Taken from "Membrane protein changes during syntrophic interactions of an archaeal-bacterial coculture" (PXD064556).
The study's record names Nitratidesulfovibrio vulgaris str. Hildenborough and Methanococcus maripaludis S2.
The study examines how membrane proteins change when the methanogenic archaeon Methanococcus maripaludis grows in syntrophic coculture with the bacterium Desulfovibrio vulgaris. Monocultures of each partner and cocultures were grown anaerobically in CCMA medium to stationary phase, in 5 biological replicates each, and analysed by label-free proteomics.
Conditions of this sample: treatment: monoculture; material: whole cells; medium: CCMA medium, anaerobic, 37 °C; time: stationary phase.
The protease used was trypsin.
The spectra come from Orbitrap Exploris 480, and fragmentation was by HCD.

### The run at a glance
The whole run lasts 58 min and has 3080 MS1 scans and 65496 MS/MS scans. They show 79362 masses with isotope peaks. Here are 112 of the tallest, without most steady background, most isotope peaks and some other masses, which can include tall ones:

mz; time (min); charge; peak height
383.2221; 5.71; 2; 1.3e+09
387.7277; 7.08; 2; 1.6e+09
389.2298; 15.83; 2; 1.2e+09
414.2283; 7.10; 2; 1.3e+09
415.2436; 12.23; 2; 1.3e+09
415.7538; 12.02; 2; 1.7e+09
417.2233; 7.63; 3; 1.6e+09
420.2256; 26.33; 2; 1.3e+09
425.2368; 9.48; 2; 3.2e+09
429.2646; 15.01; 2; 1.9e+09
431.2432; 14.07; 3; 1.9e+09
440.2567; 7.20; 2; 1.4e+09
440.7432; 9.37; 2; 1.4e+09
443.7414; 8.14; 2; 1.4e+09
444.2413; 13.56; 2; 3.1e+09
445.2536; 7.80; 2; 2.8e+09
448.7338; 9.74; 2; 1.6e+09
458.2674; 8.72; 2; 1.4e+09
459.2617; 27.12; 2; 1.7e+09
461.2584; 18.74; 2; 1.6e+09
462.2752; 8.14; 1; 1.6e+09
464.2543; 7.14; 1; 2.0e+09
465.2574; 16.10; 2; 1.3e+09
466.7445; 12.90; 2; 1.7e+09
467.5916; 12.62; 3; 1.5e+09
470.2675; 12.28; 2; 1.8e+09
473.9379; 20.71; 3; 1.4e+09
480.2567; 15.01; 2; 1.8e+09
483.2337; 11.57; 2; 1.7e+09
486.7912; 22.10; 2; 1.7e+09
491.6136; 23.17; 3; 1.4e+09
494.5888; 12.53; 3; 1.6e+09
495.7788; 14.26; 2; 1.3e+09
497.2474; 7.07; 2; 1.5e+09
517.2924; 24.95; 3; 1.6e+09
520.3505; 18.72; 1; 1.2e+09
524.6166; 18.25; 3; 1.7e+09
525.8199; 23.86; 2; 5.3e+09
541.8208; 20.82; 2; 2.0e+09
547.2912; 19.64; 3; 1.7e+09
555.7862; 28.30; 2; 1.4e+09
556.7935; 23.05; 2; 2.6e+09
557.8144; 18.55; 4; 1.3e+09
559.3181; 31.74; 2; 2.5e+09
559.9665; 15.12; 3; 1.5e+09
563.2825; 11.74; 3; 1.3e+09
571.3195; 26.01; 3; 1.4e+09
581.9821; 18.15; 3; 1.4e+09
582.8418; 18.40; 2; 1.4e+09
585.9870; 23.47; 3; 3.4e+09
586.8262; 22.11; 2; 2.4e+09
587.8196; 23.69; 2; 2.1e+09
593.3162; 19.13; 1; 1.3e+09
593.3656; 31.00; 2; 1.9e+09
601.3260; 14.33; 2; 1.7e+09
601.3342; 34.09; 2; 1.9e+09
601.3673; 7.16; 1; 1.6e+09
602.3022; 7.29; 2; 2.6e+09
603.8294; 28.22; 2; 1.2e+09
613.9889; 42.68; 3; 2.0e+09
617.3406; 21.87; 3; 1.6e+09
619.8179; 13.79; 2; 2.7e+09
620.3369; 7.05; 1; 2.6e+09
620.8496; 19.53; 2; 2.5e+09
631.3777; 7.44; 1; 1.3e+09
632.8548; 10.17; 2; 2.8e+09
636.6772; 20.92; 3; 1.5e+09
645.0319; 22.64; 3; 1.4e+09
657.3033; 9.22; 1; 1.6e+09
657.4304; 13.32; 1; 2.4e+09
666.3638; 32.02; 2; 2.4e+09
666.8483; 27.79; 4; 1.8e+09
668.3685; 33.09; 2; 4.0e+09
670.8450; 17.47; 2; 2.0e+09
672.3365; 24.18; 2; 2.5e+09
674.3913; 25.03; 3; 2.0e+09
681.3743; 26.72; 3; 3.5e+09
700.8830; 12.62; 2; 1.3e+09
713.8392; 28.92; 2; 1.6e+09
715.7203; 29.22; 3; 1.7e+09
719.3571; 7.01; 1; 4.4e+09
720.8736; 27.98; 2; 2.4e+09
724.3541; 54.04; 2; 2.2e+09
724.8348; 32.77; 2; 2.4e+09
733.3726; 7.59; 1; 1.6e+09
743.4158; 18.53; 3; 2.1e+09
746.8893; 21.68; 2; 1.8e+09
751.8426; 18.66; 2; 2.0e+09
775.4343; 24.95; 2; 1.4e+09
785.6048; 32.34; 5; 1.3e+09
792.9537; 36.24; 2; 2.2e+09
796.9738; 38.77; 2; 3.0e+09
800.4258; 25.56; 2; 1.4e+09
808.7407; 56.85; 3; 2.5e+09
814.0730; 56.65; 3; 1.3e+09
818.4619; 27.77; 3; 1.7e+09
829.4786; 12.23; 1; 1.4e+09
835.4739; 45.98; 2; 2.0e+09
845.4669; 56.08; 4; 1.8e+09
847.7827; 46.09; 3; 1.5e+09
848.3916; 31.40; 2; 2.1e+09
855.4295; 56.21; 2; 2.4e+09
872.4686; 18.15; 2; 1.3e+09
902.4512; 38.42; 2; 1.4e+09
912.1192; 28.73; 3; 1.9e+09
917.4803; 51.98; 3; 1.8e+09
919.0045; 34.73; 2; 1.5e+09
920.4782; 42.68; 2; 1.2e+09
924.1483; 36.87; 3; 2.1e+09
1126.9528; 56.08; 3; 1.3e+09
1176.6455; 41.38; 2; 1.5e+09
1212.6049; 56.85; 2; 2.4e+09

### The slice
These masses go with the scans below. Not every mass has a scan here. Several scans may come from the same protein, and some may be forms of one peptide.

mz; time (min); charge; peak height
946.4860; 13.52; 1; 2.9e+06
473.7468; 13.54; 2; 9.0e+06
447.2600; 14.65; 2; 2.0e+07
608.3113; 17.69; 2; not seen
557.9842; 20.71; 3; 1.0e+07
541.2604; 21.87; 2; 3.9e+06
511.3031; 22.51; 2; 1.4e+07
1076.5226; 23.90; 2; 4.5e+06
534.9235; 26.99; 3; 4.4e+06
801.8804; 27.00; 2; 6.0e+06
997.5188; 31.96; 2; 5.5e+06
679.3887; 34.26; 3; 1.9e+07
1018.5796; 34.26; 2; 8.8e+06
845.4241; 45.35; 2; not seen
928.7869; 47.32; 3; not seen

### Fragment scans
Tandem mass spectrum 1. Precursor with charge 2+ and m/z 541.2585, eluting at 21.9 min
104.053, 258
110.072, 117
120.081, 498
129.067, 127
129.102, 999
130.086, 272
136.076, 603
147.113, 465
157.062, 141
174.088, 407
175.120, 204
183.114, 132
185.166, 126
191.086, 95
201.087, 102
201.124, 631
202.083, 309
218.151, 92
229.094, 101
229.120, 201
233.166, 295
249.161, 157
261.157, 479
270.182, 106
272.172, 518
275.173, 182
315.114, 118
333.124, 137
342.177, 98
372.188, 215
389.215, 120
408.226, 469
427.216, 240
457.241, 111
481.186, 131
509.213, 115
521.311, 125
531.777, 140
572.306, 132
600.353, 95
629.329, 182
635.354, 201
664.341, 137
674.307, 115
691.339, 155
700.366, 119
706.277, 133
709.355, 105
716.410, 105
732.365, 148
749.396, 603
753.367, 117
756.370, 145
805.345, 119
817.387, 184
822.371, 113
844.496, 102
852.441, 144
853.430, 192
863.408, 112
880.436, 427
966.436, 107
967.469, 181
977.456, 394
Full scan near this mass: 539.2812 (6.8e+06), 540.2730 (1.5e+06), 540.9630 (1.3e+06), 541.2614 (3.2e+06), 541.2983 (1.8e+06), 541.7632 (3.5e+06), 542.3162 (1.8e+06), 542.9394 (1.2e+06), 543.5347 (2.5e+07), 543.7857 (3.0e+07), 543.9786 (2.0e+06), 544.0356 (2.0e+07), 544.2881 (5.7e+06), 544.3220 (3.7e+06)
Best candidate: NSMNNIFNK
Match confidence: 0.99
Source protein: Possible phage infection protein (MMP0922, Q6LYR6)
Peak identities:
m/z 104.053: M immonium
m/z 120.081: F immonium
m/z 129.102: y1-18
m/z 130.086: y1-17
m/z 147.113: y1
m/z 174.088: a2
m/z 202.083: b2
m/z 261.157: y2
m/z 315.114: b3-18
m/z 333.124: b3
m/z 342.177: int. NNI
m/z 408.226: y3
m/z 521.311: y4
m/z 635.354: y5
m/z 732.365: y6-17
m/z 749.396: y6
m/z 863.408: y7-17
m/z 880.436: y7
m/z 967.469: y8

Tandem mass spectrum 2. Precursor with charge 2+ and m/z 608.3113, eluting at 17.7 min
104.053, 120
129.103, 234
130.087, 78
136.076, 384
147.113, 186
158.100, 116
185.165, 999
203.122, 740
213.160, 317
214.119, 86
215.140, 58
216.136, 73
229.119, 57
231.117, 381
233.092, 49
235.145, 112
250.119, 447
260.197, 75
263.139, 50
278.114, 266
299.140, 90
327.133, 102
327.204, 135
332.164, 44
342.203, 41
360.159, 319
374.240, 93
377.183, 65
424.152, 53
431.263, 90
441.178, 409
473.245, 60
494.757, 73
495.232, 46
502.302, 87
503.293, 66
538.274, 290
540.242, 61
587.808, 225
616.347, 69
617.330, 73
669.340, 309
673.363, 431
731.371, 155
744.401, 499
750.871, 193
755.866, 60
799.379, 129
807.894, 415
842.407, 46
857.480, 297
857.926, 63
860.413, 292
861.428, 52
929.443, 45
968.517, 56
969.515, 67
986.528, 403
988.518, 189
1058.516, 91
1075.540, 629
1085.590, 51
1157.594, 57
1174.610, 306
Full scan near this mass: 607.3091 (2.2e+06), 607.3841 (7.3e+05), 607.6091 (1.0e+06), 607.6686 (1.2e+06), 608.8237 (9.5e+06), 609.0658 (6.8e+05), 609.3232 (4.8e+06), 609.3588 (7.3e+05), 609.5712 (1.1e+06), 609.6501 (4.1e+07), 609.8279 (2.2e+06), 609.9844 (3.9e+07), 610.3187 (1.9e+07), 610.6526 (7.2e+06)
Best candidate: unidentified
Seems to contain ions of: MVELAGNAGQVK/2 at m/z 608.82, with y1 147.113, b2 231.117, b3 360.159, y3 374.240, y4 431.263, b4 473.245, y5 502.302, y7 673.363, y8 744.401, y9 857.480, y10 986.528, y11 1085.590

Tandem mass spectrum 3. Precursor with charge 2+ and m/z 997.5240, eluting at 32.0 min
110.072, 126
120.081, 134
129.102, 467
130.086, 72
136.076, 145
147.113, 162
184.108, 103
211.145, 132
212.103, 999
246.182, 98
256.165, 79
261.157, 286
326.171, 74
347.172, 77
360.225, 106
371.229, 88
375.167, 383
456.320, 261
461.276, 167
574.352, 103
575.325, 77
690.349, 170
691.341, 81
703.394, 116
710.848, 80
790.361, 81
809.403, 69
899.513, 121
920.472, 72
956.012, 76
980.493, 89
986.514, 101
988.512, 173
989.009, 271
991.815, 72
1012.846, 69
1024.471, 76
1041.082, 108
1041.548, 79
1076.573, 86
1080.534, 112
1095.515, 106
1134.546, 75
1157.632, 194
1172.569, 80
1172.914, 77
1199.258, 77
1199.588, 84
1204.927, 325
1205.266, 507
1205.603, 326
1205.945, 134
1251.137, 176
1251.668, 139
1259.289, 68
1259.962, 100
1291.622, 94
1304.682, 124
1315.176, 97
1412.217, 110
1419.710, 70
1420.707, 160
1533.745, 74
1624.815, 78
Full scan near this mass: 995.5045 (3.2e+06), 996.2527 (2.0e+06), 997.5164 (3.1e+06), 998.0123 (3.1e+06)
Best candidate: KIEGFDFGNSPVELTVNK
Match confidence: 0.99
Source protein: 2-phosphosulfolactate phosphatase (comB, Q6M0V7)
Peak identities:
m/z 120.081: F immonium
m/z 129.102: y1-18
m/z 130.086: y1-17
m/z 147.113: y1
m/z 261.157: y2
m/z 326.171: int. PVE
m/z 360.225: y3
m/z 371.229: b3
m/z 461.276: y4
m/z 574.352: y5
m/z 575.325: b5
m/z 690.349: b6
m/z 703.394: y6
m/z 710.848: b13^2
m/z 809.403: b15-17^2
m/z 899.513: y8
m/z 988.512: precursor-18^2
m/z 989.009: precursor-17^2
m/z 1095.515: b10
m/z 1157.632: y11
m/z 1291.622: b12
m/z 1304.682: y12
m/z 1419.710: y13
m/z 1533.745: b14

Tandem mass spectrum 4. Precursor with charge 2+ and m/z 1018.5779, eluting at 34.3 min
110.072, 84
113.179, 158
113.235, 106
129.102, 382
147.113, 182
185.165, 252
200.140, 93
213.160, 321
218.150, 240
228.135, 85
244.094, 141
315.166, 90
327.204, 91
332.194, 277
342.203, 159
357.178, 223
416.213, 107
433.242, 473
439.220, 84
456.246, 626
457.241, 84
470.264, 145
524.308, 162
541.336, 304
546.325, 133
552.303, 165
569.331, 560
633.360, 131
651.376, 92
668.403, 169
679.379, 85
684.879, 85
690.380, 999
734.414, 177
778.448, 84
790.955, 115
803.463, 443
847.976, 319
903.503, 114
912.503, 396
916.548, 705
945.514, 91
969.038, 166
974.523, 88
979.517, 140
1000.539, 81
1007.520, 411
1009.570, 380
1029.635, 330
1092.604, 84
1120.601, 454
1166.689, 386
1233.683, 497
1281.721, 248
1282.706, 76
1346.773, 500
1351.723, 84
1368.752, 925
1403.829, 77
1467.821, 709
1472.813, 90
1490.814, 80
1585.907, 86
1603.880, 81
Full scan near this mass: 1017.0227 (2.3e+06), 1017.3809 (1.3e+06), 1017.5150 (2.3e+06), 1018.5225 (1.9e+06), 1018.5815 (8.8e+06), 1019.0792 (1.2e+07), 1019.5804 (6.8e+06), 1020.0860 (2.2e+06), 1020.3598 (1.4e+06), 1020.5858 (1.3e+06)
Best candidate: VLENIVSDHILIGSITNAK
Match confidence: 0.99
Source protein: 2-phosphosulfolactate phosphatase (comB, Q6M0V7)
Peak identities:
m/z 110.072: H immonium
m/z 129.102: y1-18
m/z 147.113: y1
m/z 185.165: a2
m/z 200.140: y2-18
m/z 213.160: b2
m/z 218.150: y2
m/z 228.135: int. NI
m/z 244.094: int. EN
m/z 315.166: y3-17
m/z 327.204: int. NIV
m/z 332.194: y3
m/z 342.203: b3
m/z 357.178: int. LEN
m/z 416.213: y4-17
m/z 433.242: y4
m/z 439.220: b4-17
m/z 456.246: b4
m/z 470.264: int. LENI
m/z 541.336: a5
m/z 546.325: y5
m/z 552.303: b5-17
m/z 569.331: b5
m/z 633.360: y6
m/z 651.376: b6-17
m/z 668.403: b6
m/z 684.879: y13^2
m/z 690.380: y7
m/z 734.414: y14^2
m/z 790.955: y15^2
m/z 803.463: y8
m/z 847.976: y16^2
m/z 912.503: y17^2
m/z 916.548: y9
m/z 969.038: y18^2
m/z 979.517: a9
m/z 1007.520: b9
m/z 1009.570: precursor-18^2
m/z 1029.635: y10
m/z 1092.604: a10
m/z 1120.601: b10
m/z 1166.689: y11
m/z 1233.683: b11
m/z 1281.721: y12
m/z 1346.773: b12
m/z 1351.723: y13-17
m/z 1368.752: y13
m/z 1467.821: y14
m/z 1472.813: b14-18
m/z 1490.814: b14
m/z 1585.907: b15-18

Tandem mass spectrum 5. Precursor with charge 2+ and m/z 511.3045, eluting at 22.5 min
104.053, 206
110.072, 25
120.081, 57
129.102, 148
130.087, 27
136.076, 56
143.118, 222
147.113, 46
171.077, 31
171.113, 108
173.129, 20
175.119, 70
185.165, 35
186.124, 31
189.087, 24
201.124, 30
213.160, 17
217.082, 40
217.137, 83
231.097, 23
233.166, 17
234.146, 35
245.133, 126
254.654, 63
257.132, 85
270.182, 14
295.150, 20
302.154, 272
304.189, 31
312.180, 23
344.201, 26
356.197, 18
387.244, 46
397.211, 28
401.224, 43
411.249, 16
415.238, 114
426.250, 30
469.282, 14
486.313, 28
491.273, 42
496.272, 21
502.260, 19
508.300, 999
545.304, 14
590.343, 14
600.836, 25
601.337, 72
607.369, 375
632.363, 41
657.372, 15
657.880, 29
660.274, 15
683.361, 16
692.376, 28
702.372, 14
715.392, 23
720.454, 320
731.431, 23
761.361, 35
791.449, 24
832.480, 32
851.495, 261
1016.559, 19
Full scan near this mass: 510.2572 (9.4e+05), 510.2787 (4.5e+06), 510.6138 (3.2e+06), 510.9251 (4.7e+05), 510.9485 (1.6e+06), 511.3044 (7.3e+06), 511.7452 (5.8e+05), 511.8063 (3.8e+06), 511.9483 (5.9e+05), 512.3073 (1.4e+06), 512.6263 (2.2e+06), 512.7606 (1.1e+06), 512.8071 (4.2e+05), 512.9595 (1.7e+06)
Best candidate: GIMLVPVHR
Match confidence: 0.99
Source protein: 2-phosphosulfolactate phosphatase (comB, Q6M0V7)
Peak identities:
m/z 104.053: M immonium
m/z 110.072: H immonium
m/z 143.118: a2
m/z 171.113: b2
m/z 175.119: y1
m/z 185.165: int. LV-28
m/z 213.160: int. LV
m/z 217.137: int. IM-28
m/z 245.133: int. IM
m/z 254.654: y4^2
m/z 295.150: y2-17
m/z 302.154: b3
m/z 304.189: y5^2
m/z 312.180: y2
m/z 344.201: int. MLV
m/z 387.244: a4
m/z 411.249: y3
m/z 415.238: b4
m/z 426.250: y7^2
m/z 491.273: y4-17
m/z 508.300: y4
m/z 590.343: y5-17
m/z 607.369: y5
m/z 720.454: y6
m/z 851.495: y7

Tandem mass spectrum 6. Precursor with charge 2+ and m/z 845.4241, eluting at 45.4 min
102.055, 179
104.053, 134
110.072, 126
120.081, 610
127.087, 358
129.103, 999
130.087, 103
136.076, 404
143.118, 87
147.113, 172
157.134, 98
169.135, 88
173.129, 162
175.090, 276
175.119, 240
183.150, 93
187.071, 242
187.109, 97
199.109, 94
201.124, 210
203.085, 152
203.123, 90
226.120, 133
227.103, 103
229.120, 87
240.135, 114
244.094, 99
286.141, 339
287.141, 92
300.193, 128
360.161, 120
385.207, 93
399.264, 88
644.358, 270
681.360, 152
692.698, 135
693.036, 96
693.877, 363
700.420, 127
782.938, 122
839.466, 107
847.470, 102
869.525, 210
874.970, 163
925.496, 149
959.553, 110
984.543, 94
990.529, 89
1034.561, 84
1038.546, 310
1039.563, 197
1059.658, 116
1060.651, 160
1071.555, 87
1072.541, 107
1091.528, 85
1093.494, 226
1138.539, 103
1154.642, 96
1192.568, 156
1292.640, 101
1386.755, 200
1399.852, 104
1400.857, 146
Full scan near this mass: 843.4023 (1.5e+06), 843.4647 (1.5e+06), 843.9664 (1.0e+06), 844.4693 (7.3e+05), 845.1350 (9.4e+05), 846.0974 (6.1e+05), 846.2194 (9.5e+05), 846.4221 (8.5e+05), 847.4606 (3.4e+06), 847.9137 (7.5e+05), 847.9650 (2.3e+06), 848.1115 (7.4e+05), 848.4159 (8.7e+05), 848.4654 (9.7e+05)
Best candidate: unknown

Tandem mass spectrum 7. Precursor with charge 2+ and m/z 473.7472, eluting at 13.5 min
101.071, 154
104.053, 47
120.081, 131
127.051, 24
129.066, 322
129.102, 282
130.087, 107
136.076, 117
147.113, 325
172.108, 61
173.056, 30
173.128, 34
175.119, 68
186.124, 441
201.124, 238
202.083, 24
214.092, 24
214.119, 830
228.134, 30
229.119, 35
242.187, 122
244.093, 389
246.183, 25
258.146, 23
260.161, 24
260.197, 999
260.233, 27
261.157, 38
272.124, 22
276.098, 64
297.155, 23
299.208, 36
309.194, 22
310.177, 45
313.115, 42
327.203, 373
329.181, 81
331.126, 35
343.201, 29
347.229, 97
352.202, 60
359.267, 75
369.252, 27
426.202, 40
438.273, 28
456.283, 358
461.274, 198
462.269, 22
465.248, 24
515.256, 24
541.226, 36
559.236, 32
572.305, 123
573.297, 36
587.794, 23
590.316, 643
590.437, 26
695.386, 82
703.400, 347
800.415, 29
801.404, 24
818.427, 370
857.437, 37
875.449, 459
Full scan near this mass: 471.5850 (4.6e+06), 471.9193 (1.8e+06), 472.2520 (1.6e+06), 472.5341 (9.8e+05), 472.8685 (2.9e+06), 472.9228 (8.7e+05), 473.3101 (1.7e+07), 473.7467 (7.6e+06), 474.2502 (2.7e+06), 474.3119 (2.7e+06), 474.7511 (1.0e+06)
Best candidate: AGDIENSIK
Match confidence: 0.99
Source protein: 2-phosphosulfolactate phosphatase (comB, Q6M0V7)
Peak identities:
m/z 101.071: a2
m/z 129.066: b2
m/z 129.102: y1-18
m/z 130.087: y1-17
m/z 147.113: y1
m/z 173.056: int. GD
m/z 173.128: int. SI-28
m/z 201.124: int. SI
m/z 202.083: int. NS
m/z 229.119: int. DI
m/z 242.187: y2-18
m/z 244.093: b3
m/z 260.197: y2
m/z 313.115: int. ENS-18
m/z 331.126: int. ENS
m/z 343.201: y6-18^2
m/z 347.229: y3
m/z 352.202: y6^2
m/z 461.274: y4
m/z 572.305: y5-18
m/z 590.316: y5
m/z 703.400: y6
m/z 800.415: y7-18
m/z 801.404: y7-17
m/z 818.427: y7
m/z 857.437: y8-18
m/z 875.449: y8

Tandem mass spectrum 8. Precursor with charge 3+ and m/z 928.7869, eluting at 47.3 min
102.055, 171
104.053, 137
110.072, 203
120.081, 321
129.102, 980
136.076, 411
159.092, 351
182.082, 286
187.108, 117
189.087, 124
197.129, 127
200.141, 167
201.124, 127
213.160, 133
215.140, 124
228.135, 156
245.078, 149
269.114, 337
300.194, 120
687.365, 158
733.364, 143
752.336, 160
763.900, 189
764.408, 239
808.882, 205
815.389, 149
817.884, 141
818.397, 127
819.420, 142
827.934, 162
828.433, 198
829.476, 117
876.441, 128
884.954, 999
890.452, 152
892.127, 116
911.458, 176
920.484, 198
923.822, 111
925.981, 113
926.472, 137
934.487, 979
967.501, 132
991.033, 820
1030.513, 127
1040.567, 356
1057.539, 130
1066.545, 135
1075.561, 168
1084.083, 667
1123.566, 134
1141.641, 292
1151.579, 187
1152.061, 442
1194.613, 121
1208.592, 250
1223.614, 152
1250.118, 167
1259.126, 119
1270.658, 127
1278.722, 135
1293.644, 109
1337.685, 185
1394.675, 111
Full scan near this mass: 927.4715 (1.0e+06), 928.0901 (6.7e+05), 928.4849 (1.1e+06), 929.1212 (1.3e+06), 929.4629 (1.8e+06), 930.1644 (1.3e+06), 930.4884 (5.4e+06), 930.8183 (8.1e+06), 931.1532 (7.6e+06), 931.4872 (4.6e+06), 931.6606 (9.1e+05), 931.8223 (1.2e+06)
Best candidate: not identified

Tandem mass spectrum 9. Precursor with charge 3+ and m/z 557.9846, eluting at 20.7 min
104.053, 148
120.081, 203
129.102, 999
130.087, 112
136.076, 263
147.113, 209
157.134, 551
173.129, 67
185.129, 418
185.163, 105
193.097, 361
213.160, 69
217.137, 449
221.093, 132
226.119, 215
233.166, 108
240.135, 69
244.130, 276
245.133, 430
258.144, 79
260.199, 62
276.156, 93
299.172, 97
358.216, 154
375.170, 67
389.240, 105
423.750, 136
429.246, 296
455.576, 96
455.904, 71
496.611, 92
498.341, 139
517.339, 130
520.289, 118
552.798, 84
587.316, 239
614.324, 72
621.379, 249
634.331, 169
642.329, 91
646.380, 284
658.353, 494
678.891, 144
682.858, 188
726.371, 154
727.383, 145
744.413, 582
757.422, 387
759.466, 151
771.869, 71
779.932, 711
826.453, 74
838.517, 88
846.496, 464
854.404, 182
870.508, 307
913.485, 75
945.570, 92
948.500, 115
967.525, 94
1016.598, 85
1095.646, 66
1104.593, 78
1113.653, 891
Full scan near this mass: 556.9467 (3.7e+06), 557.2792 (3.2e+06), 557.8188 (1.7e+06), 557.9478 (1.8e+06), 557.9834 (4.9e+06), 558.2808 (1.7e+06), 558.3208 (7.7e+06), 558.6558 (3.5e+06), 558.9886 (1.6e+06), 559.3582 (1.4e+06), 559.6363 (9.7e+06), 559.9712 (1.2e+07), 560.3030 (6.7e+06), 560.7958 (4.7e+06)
Best candidate: LAMDKPAVSIEKIEK
Match confidence: 0.99
Source protein: Possible phage infection protein (MMP0922, Q6LYR6)
Peak identities:
m/z 104.053: M immonium
m/z 129.102: y1-18
m/z 130.087: y1-17
m/z 147.113: y1
m/z 157.134: a2
m/z 185.129: b2
m/z 244.130: int. DK
m/z 258.144: y2-18
m/z 276.156: y2
m/z 375.170: int. MDK
m/z 389.240: y3
m/z 423.750: y7^2
m/z 496.611: y13^3
m/z 517.339: y4
m/z 520.289: y14^3
m/z 621.379: y11^2
m/z 646.380: y5
m/z 678.891: y12^2
m/z 727.383: b7
m/z 744.413: y13^2
m/z 759.466: y6
m/z 779.932: y14^2
m/z 826.453: b8
m/z 846.496: y7
m/z 913.485: b9
m/z 945.570: y8
m/z 1016.598: y9
m/z 1095.646: y10-18
m/z 1113.653: y10
Likely also present: MIIVAGTPGAGK/2 at m/z 557.82, with b2 245.133, b3 358.216, y5 429.246, y7 587.316, y8 658.353, y9 757.422, y10 870.508

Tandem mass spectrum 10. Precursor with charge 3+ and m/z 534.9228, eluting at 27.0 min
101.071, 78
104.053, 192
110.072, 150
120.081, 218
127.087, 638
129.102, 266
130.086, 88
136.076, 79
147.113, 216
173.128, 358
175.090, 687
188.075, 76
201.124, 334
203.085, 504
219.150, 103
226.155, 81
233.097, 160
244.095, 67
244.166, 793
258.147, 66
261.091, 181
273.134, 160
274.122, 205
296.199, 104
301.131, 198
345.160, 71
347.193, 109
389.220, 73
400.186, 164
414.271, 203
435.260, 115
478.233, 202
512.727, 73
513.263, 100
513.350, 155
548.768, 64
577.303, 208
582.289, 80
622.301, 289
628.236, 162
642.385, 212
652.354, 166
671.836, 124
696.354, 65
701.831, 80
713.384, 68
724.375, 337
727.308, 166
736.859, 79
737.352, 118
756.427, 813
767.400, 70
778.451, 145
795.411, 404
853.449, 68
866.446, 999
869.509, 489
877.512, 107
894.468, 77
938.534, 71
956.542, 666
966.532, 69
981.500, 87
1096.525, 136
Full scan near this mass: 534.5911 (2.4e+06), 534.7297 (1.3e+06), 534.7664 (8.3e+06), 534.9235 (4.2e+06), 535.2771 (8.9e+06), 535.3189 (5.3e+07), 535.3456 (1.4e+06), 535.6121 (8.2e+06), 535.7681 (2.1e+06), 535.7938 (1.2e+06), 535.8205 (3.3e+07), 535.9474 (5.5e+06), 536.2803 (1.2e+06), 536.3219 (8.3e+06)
Best candidate: MEVFDSSVERFEK
Match confidence: 0.90
Source protein: Possible phage infection protein (MMP0922, Q6LYR6)
Peak identities:
m/z 104.053: M immonium
m/z 120.081: F immonium
m/z 129.102: y1-18
m/z 130.086: y1-17
m/z 147.113: y1
m/z 233.097: a2
m/z 258.147: y2-18
m/z 261.091: b2
m/z 548.768: y9^2
m/z 622.301: y10^2
m/z 671.836: y11^2
m/z 894.468: y7
m/z 981.500: y8
m/z 1096.525: y9
Likely also present: AMAAFVMAEK/2 at m/z 534.77, with b2 203.085, b3 274.122, b4 345.160, y3 347.193, y4 478.233, y5 577.303, y6 724.375, y7 795.411, y8 866.446

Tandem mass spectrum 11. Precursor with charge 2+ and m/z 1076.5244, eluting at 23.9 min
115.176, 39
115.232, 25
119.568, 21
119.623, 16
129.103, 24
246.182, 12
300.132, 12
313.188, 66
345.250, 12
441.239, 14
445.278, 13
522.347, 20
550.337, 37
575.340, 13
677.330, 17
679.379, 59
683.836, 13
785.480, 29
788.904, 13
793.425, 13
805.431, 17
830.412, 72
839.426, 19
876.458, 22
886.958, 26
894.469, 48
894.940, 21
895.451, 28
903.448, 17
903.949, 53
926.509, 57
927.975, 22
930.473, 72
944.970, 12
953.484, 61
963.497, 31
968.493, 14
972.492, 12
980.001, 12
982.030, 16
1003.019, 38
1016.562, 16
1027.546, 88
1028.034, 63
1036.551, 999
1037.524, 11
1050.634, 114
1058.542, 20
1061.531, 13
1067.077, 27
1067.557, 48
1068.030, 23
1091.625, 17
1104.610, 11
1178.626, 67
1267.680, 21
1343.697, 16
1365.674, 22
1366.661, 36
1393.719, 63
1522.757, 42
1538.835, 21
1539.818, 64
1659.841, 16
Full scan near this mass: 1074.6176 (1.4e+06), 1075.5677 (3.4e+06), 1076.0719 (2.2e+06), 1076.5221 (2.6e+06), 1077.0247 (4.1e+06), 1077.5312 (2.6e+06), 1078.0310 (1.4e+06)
Best candidate: no peptide assigned

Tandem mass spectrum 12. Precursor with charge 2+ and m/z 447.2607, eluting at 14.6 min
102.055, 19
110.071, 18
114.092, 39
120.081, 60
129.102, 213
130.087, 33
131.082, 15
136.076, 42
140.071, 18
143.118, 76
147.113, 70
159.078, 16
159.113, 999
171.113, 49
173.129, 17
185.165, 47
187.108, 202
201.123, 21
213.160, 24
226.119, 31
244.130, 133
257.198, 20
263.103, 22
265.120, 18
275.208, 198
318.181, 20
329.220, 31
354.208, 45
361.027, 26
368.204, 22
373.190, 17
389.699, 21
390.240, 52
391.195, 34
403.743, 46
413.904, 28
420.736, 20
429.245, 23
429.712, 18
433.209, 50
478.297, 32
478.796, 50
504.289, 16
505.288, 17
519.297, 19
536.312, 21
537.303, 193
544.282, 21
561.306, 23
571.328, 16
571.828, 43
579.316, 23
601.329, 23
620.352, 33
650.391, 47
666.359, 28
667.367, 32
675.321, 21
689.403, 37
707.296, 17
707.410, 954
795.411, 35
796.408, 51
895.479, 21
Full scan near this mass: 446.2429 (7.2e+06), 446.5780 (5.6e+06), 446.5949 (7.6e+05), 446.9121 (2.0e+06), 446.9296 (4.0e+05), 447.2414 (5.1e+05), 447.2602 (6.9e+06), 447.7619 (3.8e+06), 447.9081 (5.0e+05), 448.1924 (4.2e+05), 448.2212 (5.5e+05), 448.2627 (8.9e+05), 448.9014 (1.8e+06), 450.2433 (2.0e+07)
Best candidate: SVGIFDKK
Match confidence: 0.99
Source protein: 2-phosphosulfolactate phosphatase (comB, Q6M0V7)
Peak identities:
m/z 120.081: F immonium
m/z 129.102: y1-18
m/z 130.087: y1-17
m/z 143.118: int. GI-28
m/z 147.113: y1
m/z 159.113: a2
m/z 171.113: int. GI
m/z 187.108: b2
m/z 226.119: b3-18
m/z 244.130: b3
m/z 257.198: y2-18
m/z 263.103: int. FD
m/z 275.208: y2
m/z 318.181: int. GIF
m/z 354.208: y6^2
m/z 390.240: y3
m/z 403.743: y7^2
m/z 433.209: int. GIFD
m/z 519.297: y4-18
m/z 537.303: y4
m/z 650.391: y5
m/z 689.403: y6-18
m/z 707.410: y6

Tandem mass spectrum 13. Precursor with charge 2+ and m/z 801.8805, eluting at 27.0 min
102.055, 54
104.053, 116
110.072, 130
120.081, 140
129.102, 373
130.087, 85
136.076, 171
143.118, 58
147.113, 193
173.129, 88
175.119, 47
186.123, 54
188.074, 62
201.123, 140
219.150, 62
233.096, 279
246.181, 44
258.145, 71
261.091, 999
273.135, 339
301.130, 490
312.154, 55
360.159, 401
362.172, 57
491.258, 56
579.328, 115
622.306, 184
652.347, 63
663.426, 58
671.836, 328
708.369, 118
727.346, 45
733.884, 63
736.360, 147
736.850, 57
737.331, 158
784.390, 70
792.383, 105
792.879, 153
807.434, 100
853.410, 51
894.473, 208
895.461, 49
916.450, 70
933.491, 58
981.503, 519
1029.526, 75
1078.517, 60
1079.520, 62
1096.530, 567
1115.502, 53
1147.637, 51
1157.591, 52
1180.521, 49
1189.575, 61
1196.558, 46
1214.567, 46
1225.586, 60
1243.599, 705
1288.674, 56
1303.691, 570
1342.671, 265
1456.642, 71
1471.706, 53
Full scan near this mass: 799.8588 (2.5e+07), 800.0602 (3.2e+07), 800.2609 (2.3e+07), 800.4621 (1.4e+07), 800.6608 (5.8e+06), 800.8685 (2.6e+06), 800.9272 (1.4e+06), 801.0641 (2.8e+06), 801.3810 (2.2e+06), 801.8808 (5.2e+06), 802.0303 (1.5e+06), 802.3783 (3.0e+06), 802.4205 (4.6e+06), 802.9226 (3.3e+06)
The same neutral mass as scan 10, at another charge and at about the same time. Recurring here: scan 10's b2, y1, y7, y8, y9, y10^2 and y11^2.
Best candidate: MEVFDSSVERFEK
Match confidence: 0.99
Source protein: Possible phage infection protein (MMP0922, Q6LYR6)
Peak identities:
m/z 102.055: E immonium
m/z 104.053: M immonium
m/z 120.081: F immonium
m/z 129.102: y1-18
m/z 130.087: y1-17
m/z 147.113: y1
m/z 233.096: a2
m/z 258.145: y2-18
m/z 261.091: b2
m/z 360.159: b3
m/z 362.172: int. VFD
m/z 491.258: y8^2
m/z 579.328: y4
m/z 622.306: y10^2
m/z 671.836: y11^2
m/z 708.369: y5
m/z 727.346: y12-18^2
m/z 736.360: y12^2
m/z 792.879: precursor-18^2
m/z 807.434: y6
m/z 894.473: y7
m/z 981.503: y8
m/z 1078.517: y9-18
m/z 1079.520: y9-18 13C
m/z 1096.530: y9
m/z 1180.521: b10
m/z 1225.586: y10-18
m/z 1243.599: y10
m/z 1342.671: y11
m/z 1456.642: b12
m/z 1471.706: y12

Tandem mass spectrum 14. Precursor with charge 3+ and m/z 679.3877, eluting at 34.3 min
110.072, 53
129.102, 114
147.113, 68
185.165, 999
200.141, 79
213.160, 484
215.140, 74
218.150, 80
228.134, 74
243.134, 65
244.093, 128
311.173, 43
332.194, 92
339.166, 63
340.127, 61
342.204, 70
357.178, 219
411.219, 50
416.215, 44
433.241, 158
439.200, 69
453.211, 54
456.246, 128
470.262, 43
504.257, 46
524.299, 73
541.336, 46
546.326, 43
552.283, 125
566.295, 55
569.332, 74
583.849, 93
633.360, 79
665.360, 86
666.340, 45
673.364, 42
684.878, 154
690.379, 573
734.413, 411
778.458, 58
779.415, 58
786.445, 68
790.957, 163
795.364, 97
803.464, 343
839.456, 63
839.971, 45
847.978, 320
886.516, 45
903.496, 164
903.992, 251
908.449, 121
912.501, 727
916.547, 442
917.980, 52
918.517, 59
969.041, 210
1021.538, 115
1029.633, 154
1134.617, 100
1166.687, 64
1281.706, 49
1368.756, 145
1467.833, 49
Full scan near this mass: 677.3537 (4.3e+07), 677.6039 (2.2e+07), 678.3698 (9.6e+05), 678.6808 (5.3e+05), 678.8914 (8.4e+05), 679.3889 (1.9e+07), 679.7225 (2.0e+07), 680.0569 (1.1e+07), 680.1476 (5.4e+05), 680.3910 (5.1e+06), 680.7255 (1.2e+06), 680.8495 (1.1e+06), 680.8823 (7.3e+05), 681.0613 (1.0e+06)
The same neutral mass as scan 4, in a different charge state and at about the same time. Recurring here: that scan's y13, y13^2, y14, y14^2, y15^2, y16^2, y17^2 and y18^2.
Best candidate: VLENIVSDHILIGSITNAK
Match confidence: 0.99
Source protein: 2-phosphosulfolactate phosphatase (comB, Q6M0V7)
Peak identities:
m/z 110.072: H immonium
m/z 129.102: y1-18
m/z 147.113: y1
m/z 185.165: a2
m/z 200.141: y2-18
m/z 213.160: b2
m/z 215.140: int. IT
m/z 218.150: y2
m/z 228.134: int. NI
m/z 243.134: int. LE
m/z 244.093: int. EN
m/z 332.194: y3
m/z 339.166: int. LEN-18
m/z 340.127: int. SDH
m/z 342.204: b3
m/z 357.178: int. LEN
m/z 416.215: y4-17
m/z 433.241: y4
m/z 453.211: int. SDHI
m/z 456.246: b4
m/z 470.262: int. LENI
m/z 504.257: b9^2
m/z 541.336: a5
m/z 546.326: y5
m/z 569.332: b5
m/z 583.849: y11^2
m/z 633.360: y6
m/z 684.878: y13^2
m/z 690.379: y7
m/z 734.413: y14^2
m/z 786.445: y8-17
m/z 790.957: y15^2
m/z 803.464: y8
m/z 839.456: y16-17^2
m/z 847.978: y16^2
m/z 903.496: y17-18^2
m/z 903.992: y17-17^2
m/z 912.501: y17^2
m/z 916.547: y9
m/z 969.041: y18^2
m/z 1029.633: y10
m/z 1166.687: y11
m/z 1368.756: y13
m/z 1467.833: y14

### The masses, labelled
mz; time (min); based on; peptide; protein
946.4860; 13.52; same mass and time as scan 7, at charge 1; AGDIENSIK; comB
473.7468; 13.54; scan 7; AGDIENSIK; comB
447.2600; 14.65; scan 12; SVGIFDKK; comB
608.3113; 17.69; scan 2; unlabelled; -
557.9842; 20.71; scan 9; LAMDKPAVSIEKIEK; Possible phage infection protein (Q6LYR6)
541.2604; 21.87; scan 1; NSMNNIFNK; Possible phage infection protein (Q6LYR6)
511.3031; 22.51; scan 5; GIMLVPVHR; comB
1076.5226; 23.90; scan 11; unlabelled; -
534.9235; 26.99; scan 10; MEVFDSSVERFEK; Possible phage infection protein (Q6LYR6)
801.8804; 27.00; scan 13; MEVFDSSVERFEK; Possible phage infection protein (Q6LYR6)
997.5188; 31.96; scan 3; KIEGFDFGNSPVELTVNK; comB
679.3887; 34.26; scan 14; VLENIVSDHILIGSITNAK; comB
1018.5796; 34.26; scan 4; VLENIVSDHILIGSITNAK; comB
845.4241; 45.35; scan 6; unlabelled; -
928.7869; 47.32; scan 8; unlabelled; -

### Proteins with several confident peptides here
- Scans 1, 9, 10 and 13: 3 peptides of Possible phage infection protein (MMP0922, Q6LYR6). These scans cover residues 6-18, 78-86 and 89-103 of its 221 residues.
- Scans 3, 4, 5, 7, 12 and 14: 5 peptides of 2-phosphosulfolactate phosphatase (comB, Q6M0V7). These scans cover residues 57-65, 73-90, 113-131, 147-155 and 234-241 of its 248 residues.